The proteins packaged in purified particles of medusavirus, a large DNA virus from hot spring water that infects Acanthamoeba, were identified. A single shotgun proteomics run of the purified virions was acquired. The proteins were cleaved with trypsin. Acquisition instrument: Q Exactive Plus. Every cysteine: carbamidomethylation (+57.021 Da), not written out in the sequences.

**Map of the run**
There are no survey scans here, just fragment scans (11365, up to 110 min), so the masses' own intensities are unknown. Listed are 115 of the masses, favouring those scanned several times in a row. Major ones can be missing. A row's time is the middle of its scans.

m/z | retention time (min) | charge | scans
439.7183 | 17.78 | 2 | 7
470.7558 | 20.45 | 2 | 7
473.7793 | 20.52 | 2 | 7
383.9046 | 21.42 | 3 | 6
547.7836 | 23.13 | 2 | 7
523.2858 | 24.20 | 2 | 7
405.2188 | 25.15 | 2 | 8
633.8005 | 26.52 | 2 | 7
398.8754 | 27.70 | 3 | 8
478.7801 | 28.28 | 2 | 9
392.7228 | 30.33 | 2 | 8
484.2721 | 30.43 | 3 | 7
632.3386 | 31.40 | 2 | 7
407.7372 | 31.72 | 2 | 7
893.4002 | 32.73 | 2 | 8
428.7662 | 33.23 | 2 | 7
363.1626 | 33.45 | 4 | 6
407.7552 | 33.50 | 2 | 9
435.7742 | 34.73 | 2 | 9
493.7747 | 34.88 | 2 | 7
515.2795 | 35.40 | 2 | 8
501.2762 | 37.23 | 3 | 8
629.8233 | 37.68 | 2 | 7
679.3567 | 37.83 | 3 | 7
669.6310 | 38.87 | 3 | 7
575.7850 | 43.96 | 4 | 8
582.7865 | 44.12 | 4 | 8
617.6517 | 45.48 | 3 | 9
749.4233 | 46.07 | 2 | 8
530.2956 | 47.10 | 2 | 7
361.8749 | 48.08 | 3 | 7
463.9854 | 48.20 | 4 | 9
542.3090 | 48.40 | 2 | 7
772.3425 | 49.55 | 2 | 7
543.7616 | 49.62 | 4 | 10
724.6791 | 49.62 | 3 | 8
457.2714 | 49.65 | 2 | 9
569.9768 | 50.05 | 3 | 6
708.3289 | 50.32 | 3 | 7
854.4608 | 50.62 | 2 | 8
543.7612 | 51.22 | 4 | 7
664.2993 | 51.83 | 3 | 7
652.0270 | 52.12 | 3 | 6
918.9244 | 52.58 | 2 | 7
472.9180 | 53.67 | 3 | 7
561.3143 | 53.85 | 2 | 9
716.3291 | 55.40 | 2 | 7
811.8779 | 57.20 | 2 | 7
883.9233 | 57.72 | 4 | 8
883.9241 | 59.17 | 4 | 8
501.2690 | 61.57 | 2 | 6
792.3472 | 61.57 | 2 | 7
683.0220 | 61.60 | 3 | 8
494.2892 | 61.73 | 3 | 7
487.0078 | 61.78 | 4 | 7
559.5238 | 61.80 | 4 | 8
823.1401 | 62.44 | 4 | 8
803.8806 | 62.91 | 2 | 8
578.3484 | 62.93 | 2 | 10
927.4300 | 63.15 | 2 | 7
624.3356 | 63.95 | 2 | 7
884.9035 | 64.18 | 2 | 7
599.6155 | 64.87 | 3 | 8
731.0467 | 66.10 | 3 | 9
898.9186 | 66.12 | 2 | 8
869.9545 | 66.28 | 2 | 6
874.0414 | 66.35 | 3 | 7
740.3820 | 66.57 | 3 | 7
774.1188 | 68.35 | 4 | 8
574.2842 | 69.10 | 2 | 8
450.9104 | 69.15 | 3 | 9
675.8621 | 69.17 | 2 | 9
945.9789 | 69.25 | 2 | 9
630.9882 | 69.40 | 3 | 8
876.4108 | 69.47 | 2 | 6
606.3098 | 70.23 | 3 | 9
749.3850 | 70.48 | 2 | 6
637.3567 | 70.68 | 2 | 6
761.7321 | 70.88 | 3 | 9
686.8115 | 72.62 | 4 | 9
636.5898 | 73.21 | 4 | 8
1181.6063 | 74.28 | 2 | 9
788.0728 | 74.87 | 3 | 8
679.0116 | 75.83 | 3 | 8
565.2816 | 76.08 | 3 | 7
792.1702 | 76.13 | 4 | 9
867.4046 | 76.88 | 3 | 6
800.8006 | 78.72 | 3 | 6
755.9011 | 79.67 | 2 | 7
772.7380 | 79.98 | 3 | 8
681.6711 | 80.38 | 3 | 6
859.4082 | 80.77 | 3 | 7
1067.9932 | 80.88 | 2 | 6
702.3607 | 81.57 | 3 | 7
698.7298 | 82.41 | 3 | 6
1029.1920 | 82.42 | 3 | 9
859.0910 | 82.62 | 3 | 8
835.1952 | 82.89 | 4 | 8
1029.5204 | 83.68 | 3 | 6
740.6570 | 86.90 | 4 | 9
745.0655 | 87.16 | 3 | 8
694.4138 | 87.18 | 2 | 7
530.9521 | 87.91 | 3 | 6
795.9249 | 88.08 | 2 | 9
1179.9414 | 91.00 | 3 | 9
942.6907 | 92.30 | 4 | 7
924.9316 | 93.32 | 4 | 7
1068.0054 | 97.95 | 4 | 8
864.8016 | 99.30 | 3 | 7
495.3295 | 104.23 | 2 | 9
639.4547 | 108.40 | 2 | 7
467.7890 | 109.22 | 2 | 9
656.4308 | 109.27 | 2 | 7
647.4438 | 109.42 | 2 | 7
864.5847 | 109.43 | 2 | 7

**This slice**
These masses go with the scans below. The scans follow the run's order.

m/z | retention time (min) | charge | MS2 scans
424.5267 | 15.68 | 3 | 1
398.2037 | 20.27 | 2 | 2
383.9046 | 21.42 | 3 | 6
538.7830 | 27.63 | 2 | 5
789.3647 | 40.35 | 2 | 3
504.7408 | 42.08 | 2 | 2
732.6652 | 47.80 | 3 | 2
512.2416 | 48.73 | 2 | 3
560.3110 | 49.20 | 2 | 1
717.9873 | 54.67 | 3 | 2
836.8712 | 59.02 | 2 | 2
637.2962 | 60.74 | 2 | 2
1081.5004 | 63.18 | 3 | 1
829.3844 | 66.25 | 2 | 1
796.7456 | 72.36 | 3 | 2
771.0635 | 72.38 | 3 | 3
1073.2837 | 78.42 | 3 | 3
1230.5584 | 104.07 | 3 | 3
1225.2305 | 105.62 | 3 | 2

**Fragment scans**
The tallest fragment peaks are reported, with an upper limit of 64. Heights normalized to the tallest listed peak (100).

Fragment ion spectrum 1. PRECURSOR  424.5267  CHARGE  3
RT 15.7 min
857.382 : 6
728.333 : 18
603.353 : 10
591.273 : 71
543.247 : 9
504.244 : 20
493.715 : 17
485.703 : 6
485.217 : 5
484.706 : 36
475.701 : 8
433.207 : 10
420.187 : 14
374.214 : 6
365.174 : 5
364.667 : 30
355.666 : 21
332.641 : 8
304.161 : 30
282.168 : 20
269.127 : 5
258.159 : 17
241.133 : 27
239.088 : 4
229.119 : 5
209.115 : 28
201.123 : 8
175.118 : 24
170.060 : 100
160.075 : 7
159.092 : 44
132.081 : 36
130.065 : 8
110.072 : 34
Peaks accounted for: y1 175.118, y2 304.161, y3 433.207, y4 504.244, y5 591.273, y6 728.333, y6++ 364.667, y7 857.382, y8++ 493.715, y9++ 543.247, b7++ 420.187, b8++ 484.706, y6-H2O++ 355.666, b8-H2O++ 475.701, a2 258.159, internal VE-CO 201.123, internal VE 229.119, H immonium 110.072, W immonium 159.092
Leading candidate: WVEEHSAEER (99%)

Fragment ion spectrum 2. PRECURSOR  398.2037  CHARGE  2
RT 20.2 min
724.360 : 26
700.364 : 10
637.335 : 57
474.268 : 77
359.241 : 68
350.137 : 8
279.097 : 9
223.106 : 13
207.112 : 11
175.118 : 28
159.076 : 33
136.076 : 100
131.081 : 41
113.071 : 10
Peaks accounted for: y1 175.118, y3 359.241, y4 474.268, y5 637.335, y6 724.360, b2 159.076, a2 131.081, internal YD 279.097, internal YDA 350.137, Y immonium 136.076
Leading candidate: ASYDAIR (90%)

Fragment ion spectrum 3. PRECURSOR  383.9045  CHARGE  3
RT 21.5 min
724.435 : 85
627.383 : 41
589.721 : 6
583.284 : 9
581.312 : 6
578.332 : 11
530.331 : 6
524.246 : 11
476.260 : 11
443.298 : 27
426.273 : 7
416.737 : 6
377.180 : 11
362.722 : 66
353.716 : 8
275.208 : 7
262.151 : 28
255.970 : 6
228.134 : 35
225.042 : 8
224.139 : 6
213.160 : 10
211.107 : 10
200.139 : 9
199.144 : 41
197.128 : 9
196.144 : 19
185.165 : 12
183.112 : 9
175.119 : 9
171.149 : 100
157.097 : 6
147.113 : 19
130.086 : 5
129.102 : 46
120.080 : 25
Peaks accounted for: y1 147.113, y2 275.208, y4 443.298, y5 530.331, y6 627.383, y7 724.435, y7++ 362.722, b2 199.144, b4 426.273, y1-H2O 129.102, y1-NH3 130.086, y7-H2O++ 353.716, a2 171.149, internal VL-CO 185.165, internal AK 200.139, internal VL 213.160, internal LN 228.134, internal PPSPAK 578.332
Leading candidate: VVLNPPSPAKK (99%)

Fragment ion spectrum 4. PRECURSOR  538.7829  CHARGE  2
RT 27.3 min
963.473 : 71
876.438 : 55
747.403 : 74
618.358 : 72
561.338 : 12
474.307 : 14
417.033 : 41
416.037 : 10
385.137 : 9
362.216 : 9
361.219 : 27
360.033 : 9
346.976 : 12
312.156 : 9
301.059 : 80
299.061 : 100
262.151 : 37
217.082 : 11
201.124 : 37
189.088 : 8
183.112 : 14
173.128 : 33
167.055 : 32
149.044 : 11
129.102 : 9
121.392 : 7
Peaks accounted for: y2 262.151, y3 361.219, y4 474.307, y5 561.338, y6 618.358, y7 747.403, y8 876.438, y9 963.473, b2 201.124, b2-H2O 183.112, b3-H2O 312.156, a2 173.128, internal SE-CO 189.088, internal SE 217.082
Leading candidate: LSEEGSLVSR (99%)

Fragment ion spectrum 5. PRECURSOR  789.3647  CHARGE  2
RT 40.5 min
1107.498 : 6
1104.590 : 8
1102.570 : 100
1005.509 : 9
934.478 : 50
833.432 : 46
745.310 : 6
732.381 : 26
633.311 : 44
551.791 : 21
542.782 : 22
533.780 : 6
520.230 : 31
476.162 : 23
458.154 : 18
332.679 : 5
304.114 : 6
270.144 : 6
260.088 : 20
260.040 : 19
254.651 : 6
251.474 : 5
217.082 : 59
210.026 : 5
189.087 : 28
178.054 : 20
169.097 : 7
Peaks accounted for: y4 520.230, y5 633.311, y6 732.381, y7 833.432, y8 934.478, y9 1005.509, y10 1102.570, y10++ 551.791, b2 217.082, b3 304.114, b5 476.162, y10-H2O++ 542.782, b5-H2O 458.154, a2 189.087, internal PA 169.097, internal SGD 260.088, internal PAT 270.144
Leading candidate: SESGDPATTVINCAR (99%)

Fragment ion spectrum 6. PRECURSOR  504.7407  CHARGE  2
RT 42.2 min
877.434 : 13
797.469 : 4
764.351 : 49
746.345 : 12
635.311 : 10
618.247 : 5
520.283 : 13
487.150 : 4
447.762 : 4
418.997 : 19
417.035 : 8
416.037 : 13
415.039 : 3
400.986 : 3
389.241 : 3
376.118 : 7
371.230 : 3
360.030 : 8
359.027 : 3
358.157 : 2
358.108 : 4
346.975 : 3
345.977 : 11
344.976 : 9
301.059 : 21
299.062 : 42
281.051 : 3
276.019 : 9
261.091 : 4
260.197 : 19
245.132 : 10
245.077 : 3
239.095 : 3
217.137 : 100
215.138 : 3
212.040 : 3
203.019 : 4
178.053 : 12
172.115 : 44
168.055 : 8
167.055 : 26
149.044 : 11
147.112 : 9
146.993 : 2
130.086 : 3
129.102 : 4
Peaks accounted for: y1 147.112, y2 260.197, y3 389.241, y4 520.283, y5 635.311, y6 764.351, y7 877.434, b2 245.132, y1-H2O 129.102, y1-NH3 130.086, y3-H2O 371.230, y6-H2O 746.345, a2 217.137, internal ED 245.077, internal ME 261.091, internal EDM-H2O 358.108, internal EDM 376.118
Leading candidate: MIEDMELK (99%)

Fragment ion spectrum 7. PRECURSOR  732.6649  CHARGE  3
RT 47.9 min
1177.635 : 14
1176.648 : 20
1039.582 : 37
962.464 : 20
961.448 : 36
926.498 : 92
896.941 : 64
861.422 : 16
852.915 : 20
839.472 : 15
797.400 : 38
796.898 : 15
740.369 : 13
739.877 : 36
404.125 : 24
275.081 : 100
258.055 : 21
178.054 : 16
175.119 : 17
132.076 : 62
Peaks accounted for: y1 175.119, y7 839.472, y8 926.498, y9 1039.582, y10 1176.648, y14++ 739.877, y15++ 796.898, y16++ 861.422, y17++ 896.941, b2 275.081, b3 404.125, y16-NH3++ 852.915, b2-NH3 258.055
Leading candidate: NCEAENGGGMHISSTYTVLR (99%)

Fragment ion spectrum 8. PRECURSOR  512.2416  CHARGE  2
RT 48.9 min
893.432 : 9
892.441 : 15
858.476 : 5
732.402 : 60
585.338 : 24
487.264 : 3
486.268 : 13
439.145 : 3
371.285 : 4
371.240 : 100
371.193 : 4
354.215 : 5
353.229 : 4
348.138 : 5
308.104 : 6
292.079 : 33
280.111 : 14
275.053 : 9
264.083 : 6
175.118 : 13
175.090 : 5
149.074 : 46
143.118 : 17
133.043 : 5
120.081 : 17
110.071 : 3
Peaks accounted for: y1 175.118, y3 371.240, y4 486.268, y5 585.338, y6 732.402, y7 892.441, b2 292.079, b3 439.145, y3-H2O 353.229, y3-NH3 354.215, a2 264.083, internal CF-CO 280.111, internal CF 308.104, F immonium 120.081, C(cam) immonium 133.043
Leading candidate: MCFVDPVR (99%)

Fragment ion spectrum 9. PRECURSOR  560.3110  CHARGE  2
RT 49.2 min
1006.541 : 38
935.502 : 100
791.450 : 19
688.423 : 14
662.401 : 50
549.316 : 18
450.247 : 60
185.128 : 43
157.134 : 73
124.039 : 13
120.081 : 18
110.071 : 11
Peaks accounted for: y3 450.247, y4 549.316, y5 662.401, y6 791.450, y8 935.502, y9 1006.541, b2 185.128, a2 157.134, F immonium 120.081
Leading candidate: LAGSELVFQR (99%)

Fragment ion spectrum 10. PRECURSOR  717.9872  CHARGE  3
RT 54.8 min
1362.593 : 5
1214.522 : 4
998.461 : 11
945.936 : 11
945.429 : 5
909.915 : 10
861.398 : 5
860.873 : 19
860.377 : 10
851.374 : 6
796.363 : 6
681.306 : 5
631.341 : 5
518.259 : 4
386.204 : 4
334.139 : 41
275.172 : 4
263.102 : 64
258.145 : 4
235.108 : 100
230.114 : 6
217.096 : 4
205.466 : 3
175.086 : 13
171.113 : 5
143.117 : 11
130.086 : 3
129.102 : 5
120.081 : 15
Peaks accounted for: y2 275.172, y4 518.259, y5 631.341, y7 861.398, y8 998.461, y10 1214.522, y11++ 681.306, y14++ 860.377, y15++ 909.915, y16++ 945.429, b2 263.102, b3 334.139, y1-H2O 129.102, y1-NH3 130.086, y2-NH3 258.145, y3-NH3 386.204, y14-H2O++ 851.374, a2 235.108, internal AV-CO 143.117, internal AV 171.113, internal TQ 230.114, F immonium 120.081, y14++ 13C 860.873, y16++ 13C 945.936
Leading candidate: DFAVETQFSEHDDIDQQK (99%)

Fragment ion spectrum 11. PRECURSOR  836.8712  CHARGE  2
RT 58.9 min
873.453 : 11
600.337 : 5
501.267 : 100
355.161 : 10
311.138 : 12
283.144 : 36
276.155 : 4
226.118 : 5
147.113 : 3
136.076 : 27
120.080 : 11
Peaks accounted for: y1 147.113, y2 276.155, y4 501.267, y5 600.337, y7 873.453, b2 311.138, a2 283.144, internal PQ 226.118, internal PQE 355.161, F immonium 120.080, Y immonium 136.076
Leading candidate: YFEDNMCLVPQEK (99%)

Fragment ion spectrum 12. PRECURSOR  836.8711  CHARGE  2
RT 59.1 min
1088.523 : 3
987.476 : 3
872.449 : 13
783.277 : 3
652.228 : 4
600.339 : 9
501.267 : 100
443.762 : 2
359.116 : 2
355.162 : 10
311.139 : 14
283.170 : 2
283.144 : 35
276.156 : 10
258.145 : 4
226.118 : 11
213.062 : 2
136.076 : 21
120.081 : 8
The same precursor as scan 11 and at about the same time. The peaks in common include that scan's b2, y2, y4 and y5.
Peaks accounted for: y2 276.156, y4 501.267, y5 600.339, b2 311.139, y2-H2O 258.145, y8-NH3 987.476, b5-NH3 652.228, b6-NH3 783.277, a2 283.144, internal PQ 226.118, internal PQE 355.162, F immonium 120.081, Y immonium 136.076
Leading candidate: YFEDNMCLVPQEK (90%)

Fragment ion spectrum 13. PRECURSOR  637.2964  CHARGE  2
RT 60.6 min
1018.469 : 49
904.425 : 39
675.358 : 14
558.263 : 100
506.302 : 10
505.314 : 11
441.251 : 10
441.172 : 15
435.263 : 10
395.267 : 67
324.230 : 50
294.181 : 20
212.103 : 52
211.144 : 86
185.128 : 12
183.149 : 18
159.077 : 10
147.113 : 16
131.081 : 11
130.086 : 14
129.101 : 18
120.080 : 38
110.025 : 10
Peaks accounted for: y1 147.113, y2 294.181, y3 441.251, y5 675.358, y7 904.425, y8 1018.469, y9++ 558.263, b2 159.077, y1-H2O 129.101, y1-NH3 130.086, a2 131.081, internal PN 212.103, internal PNND 441.172, F immonium 120.080
Leading candidate: ASPNNDFSFFK (99%)

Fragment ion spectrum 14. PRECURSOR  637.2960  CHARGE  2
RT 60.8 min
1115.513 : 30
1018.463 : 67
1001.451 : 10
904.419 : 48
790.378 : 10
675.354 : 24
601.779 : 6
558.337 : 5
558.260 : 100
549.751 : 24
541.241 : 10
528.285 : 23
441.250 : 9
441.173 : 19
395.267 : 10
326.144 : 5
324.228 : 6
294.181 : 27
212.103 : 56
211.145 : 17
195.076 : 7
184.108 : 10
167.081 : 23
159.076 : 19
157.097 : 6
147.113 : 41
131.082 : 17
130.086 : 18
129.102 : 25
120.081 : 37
Same precursor as scan 13 and at about the same time. Recurring here: that scan's b2, y1, y2, y3, y5, y7, y8 and y9++.
Peaks accounted for: y1 147.113, y2 294.181, y3 441.250, y4 528.285, y5 675.354, y6 790.378, y7 904.419, y8 1018.463, y9 1115.513, y9++ 558.260, y10++ 601.779, b2 159.076, y1-H2O 129.102, y1-NH3 130.086, y9-NH3++ 549.751, a2 131.082, internal PN-CO 184.108, internal PN 212.103, internal PNN 326.144, internal PNND 441.173, F immonium 120.081
Leading candidate: ASPNNDFSFFK (99%)

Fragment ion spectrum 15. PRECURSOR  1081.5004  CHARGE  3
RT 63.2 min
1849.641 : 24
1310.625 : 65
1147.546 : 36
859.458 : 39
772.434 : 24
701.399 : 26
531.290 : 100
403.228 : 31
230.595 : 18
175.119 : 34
Peaks accounted for: y1 175.119, y3 403.228, y4 531.290, y6 701.399, y7 772.434, y8 859.458, y10 1147.546, y11 1310.625
Leading candidate: LFGSHVEYNSADEAGNQLYCQSAAVQIDR (90%)

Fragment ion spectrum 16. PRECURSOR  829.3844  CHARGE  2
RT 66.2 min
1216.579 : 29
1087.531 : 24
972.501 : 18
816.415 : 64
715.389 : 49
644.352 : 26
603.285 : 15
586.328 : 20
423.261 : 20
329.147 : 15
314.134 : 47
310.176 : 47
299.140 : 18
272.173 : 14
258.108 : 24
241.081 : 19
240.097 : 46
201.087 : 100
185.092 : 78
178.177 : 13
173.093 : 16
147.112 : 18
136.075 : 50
Peaks accounted for: y1 147.112, y2 310.176, y3 423.261, y4 586.328, y6 816.415, y8 972.501, y9 1087.531, y10 1216.579, b2 185.092, b3 314.134, internal AE-CO 173.093, internal AE 201.087, internal EQ-H2O 240.097, internal EQ 258.108, internal AEQ 329.147, Y immonium 136.075
Leading candidate: [+42.0106]-AAEQEDGVTEYLYK (99%)

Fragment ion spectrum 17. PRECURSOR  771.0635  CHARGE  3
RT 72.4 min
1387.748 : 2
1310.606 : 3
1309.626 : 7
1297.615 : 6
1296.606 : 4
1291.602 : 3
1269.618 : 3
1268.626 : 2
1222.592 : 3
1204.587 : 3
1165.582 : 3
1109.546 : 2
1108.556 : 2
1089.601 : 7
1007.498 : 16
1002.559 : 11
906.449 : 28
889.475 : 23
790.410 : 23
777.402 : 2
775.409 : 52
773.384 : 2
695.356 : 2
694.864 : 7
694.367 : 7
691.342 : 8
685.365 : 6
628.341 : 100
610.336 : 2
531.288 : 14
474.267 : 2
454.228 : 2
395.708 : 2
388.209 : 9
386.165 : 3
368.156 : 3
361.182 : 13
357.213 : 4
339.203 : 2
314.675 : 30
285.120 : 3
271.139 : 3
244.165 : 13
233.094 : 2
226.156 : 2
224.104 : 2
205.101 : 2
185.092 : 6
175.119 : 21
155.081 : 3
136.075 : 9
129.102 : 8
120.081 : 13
Peaks accounted for: y1 175.119, y3 361.182, y4 474.267, y5 531.288, y6 628.341, y6++ 314.675, y7 775.409, y7++ 388.209, y8 906.449, y9 1007.498, y10 1108.556, y11 1165.582, y12 1222.592, y13 1309.626, b3 357.213, b6 691.342, b7 790.410, b7++ 395.708, b8 889.475, b9 1002.559, b10 1089.601, y6-H2O 610.336, y12-H2O 1204.587, y13-H2O 1291.602, b3-H2O 339.203, b7-NH3 773.384, b14-H2O++ 694.367, b14-NH3++ 694.864, internal PG 155.081, internal TM-CO 205.101, internal TM 233.094, internal GNV 271.139, internal PGIAD 454.228, F immonium 120.081, Y immonium 136.075
Leading candidate: KDLYGNVVLSGGTTMFPGIADR (99%)

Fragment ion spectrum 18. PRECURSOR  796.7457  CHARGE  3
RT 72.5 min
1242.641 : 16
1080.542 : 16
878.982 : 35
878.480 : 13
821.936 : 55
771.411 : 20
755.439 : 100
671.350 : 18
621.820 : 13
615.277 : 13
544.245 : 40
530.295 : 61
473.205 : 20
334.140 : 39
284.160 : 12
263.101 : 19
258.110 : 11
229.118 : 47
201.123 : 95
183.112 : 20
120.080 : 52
Peaks accounted for: y6 530.295, y8 755.439, y12 1242.641, y12++ 621.820, y13++ 671.350, y15++ 771.411, y16++ 821.936, y17++ 878.480, y21++ 1080.542, b2 229.118, b4-H2O 473.205, b5-H2O 544.245, b6-H2O 615.277, a2 201.123, internal DAA 258.110, internal FD 263.101, internal FDA 334.140, F immonium 120.080
Leading candidate: EVFDAAITSIVCNNVPKPASAGK (90%)

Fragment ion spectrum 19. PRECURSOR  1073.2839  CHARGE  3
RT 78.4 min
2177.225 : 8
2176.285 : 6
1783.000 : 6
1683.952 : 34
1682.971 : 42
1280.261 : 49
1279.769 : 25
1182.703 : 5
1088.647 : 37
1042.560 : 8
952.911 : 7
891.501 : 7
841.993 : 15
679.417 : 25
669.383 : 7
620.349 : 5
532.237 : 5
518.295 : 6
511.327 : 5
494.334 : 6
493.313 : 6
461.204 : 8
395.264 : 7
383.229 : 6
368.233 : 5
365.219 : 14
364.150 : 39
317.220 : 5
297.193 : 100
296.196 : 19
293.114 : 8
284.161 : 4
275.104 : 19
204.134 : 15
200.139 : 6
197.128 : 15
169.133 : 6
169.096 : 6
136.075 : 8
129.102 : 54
Peaks accounted for: y2 204.134, y3 317.220, y5 518.295, y8 891.501, y16 1682.971, y16++ 841.993, y21 2176.285, y21++ 1088.647, y25++ 1279.769, b2 293.114, b3 364.150, b4 461.204, b5 532.237, b10 1042.560, b13++ 669.383, y1-H2O 129.102, b2-H2O 275.104, internal PVS 284.161, internal VPV 296.196, internal PAK 297.193, internal APAK 368.233, internal PVSV 383.229, internal VPVV 395.264, internal PAKPV 493.313, internal PVVVV 494.334, Y immonium 136.075, y25++ 13C 1280.261
Leading candidate: [+42.0106]-SYAPAKPVSVPVVVVPTVVRPAAPLYSNLGK (90%)

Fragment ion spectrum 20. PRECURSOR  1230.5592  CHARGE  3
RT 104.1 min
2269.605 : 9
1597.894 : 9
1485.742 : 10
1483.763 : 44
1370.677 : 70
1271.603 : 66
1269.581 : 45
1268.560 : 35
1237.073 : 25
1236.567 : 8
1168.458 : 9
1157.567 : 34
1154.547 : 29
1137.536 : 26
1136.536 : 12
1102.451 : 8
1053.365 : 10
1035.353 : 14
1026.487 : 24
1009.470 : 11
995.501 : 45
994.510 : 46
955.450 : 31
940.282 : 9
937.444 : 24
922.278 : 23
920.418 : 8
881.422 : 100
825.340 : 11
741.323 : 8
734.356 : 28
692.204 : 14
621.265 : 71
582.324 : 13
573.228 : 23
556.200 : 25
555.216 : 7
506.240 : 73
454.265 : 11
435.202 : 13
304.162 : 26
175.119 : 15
Peaks accounted for: y1 175.119, y2 304.162, y3 435.202, y4 506.240, y5 621.265, y6 734.356, y7 881.422, y11 1370.677, y12 1483.763, b6 573.228, b8 741.323, b10 955.450, b11 1026.487, b12 1154.547, b6-H2O 555.216, b6-NH3 556.200, b9-NH3 825.340, b10-H2O 937.444, b11-NH3 1009.470, b12-H2O 1136.536, internal PATLA 454.265, internal PATLAQ 582.324, b12-H2O 13C 1137.536
Leading candidate: SGEANNPATLAQP[+15.9949]GDMCEMTLLLNYVFLDAMER picked at isotope +2 (55%); or SGEANNPATLAQPGDMCEM[+15.9949]TLLLNYVFLDAMER picked at isotope +2 (20%); or SGEANNPATLAQPGDM[+15.9949]CEMTLLLNYVFLDAMER picked at isotope +2 (15%)
The site of the modification is ambiguous.

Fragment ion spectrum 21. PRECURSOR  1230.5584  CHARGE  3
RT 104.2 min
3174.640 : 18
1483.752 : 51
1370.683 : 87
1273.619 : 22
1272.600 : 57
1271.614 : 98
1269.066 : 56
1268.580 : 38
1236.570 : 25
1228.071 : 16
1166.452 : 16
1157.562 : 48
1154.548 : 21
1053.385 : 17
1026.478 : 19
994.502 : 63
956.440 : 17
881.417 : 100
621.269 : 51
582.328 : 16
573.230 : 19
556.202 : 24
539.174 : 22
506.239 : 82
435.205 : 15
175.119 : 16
Peaks accounted for: y1 175.119, y3 435.205, y4 506.239, y5 621.269, y7 881.417, y11 1370.683, y12 1483.752, b6 573.230, b11 1026.478, b12 1154.548, b6-NH3 556.202, internal PATLAQ 582.328
Leading candidate: SGEANNPATLAQP[+15.9949]GDMCEMTLLLNYVFLDAMER picked at isotope +2 (55%); or SGEANNPATLAQPGDMCEM[+15.9949]TLLLNYVFLDAMER picked at isotope +2 (20%); or SGEANNPATLAQPGDM[+15.9949]CEMTLLLNYVFLDAMER picked at isotope +2 (15%)
The site of the modification is ambiguous.

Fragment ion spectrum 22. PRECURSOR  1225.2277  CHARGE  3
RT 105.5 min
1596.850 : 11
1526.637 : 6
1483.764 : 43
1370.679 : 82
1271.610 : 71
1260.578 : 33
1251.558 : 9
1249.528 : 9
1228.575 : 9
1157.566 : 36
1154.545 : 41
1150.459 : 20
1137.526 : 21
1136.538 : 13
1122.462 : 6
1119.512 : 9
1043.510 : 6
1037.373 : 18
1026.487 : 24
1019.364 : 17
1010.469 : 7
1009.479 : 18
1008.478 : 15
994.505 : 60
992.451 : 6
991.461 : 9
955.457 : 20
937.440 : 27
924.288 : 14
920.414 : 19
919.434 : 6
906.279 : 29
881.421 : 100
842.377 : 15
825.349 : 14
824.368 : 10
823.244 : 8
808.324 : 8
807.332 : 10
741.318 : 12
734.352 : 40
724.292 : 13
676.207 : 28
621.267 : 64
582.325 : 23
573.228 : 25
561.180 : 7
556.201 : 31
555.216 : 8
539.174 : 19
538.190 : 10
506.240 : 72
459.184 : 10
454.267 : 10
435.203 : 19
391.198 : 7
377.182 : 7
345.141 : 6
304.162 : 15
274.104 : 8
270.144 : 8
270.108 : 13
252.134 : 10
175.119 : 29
Peaks accounted for: y1 175.119, y2 304.162, y3 435.203, y4 506.240, y5 621.267, y6 734.352, y7 881.421, y11 1370.679, y12 1483.764, y13 1596.850, b3 274.104, b4 345.141, b5 459.184, b6 573.228, b8 741.318, b10 955.457, b11 1026.487, b12 1154.545, b6-H2O 555.216, b6-NH3 556.201, b8-NH3 724.292, b10-H2O 937.440, b11-H2O 1008.478, b12-H2O 1136.538, b12-NH3 1137.526, internal PAT-H2O 252.134, internal PGD 270.108, internal PAT 270.144, internal NYV 377.182, internal LNY 391.198, internal PATLA 454.267, internal PGDMC 561.180, internal PATLAQ 582.325, b11-H2O 13C 1009.479
Leading candidate: SGEANNPATLAQPGDMCEMTLLLNYVFLDAMER picked at isotope +2 (85%); or SGEANNPATLAQ[+0.9840]PGDMCEMTLLLNYVFLDAMER picked at isotope +1 (5%)
The 1 Da shift has two readings: isotope or deamidation.

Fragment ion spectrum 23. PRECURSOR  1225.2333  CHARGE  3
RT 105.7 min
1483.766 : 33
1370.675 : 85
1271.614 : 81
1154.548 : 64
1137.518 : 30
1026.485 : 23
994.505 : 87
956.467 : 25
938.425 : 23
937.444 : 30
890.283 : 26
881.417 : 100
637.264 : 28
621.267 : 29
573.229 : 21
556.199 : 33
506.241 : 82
Peaks accounted for: y4 506.241, y5 621.267, y7 881.417, y11 1370.675, y12 1483.766, b6 573.229, b11 1026.485, b12 1154.548, b6-NH3 556.199, b10-H2O 937.444, b10-NH3 938.425, b12-NH3 1137.518
Leading candidate: SGEANNPATLAQPGDMCEMTLLLNYVFLDAMER picked at isotope +2 (90%)

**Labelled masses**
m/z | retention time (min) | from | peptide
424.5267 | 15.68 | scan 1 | WVEEHSAEER
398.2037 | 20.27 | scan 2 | ASYDAIR
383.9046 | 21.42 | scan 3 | VVLNPPSPAKK
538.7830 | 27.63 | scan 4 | LSEEGSLVSR
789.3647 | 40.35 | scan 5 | SESGDPATTVINCAR
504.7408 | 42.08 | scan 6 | MIEDMELK
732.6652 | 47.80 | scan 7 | NCEAENGGGMHISSTYTVLR
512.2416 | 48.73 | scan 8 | MCFVDPVR
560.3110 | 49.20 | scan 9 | LAGSELVFQR
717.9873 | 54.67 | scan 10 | DFAVETQFSEHDDIDQQK
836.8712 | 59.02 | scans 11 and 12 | YFEDNMCLVPQEK
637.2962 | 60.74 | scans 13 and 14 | ASPNNDFSFFK
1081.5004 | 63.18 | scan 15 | LFGSHVEYNSADEAGNQLYCQSAAVQIDR
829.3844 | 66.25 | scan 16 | [+42.0106]-AAEQEDGVTEYLYK
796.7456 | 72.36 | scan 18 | EVFDAAITSIVCNNVPKPASAGK
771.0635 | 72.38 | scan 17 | KDLYGNVVLSGGTTMFPGIADR
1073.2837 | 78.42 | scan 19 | [+42.0106]-SYAPAKPVSVPVVVVPTVVRPAAPLYSNLGK
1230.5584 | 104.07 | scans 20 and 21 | SGEANNPATLAQP[+15.9949]GDMCEMTLLLNYVFLDAMER picked at isotope +2 (site uncertain)
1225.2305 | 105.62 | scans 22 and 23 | SGEANNPATLAQPGDMCEMTLLLNYVFLDAMER picked at isotope +2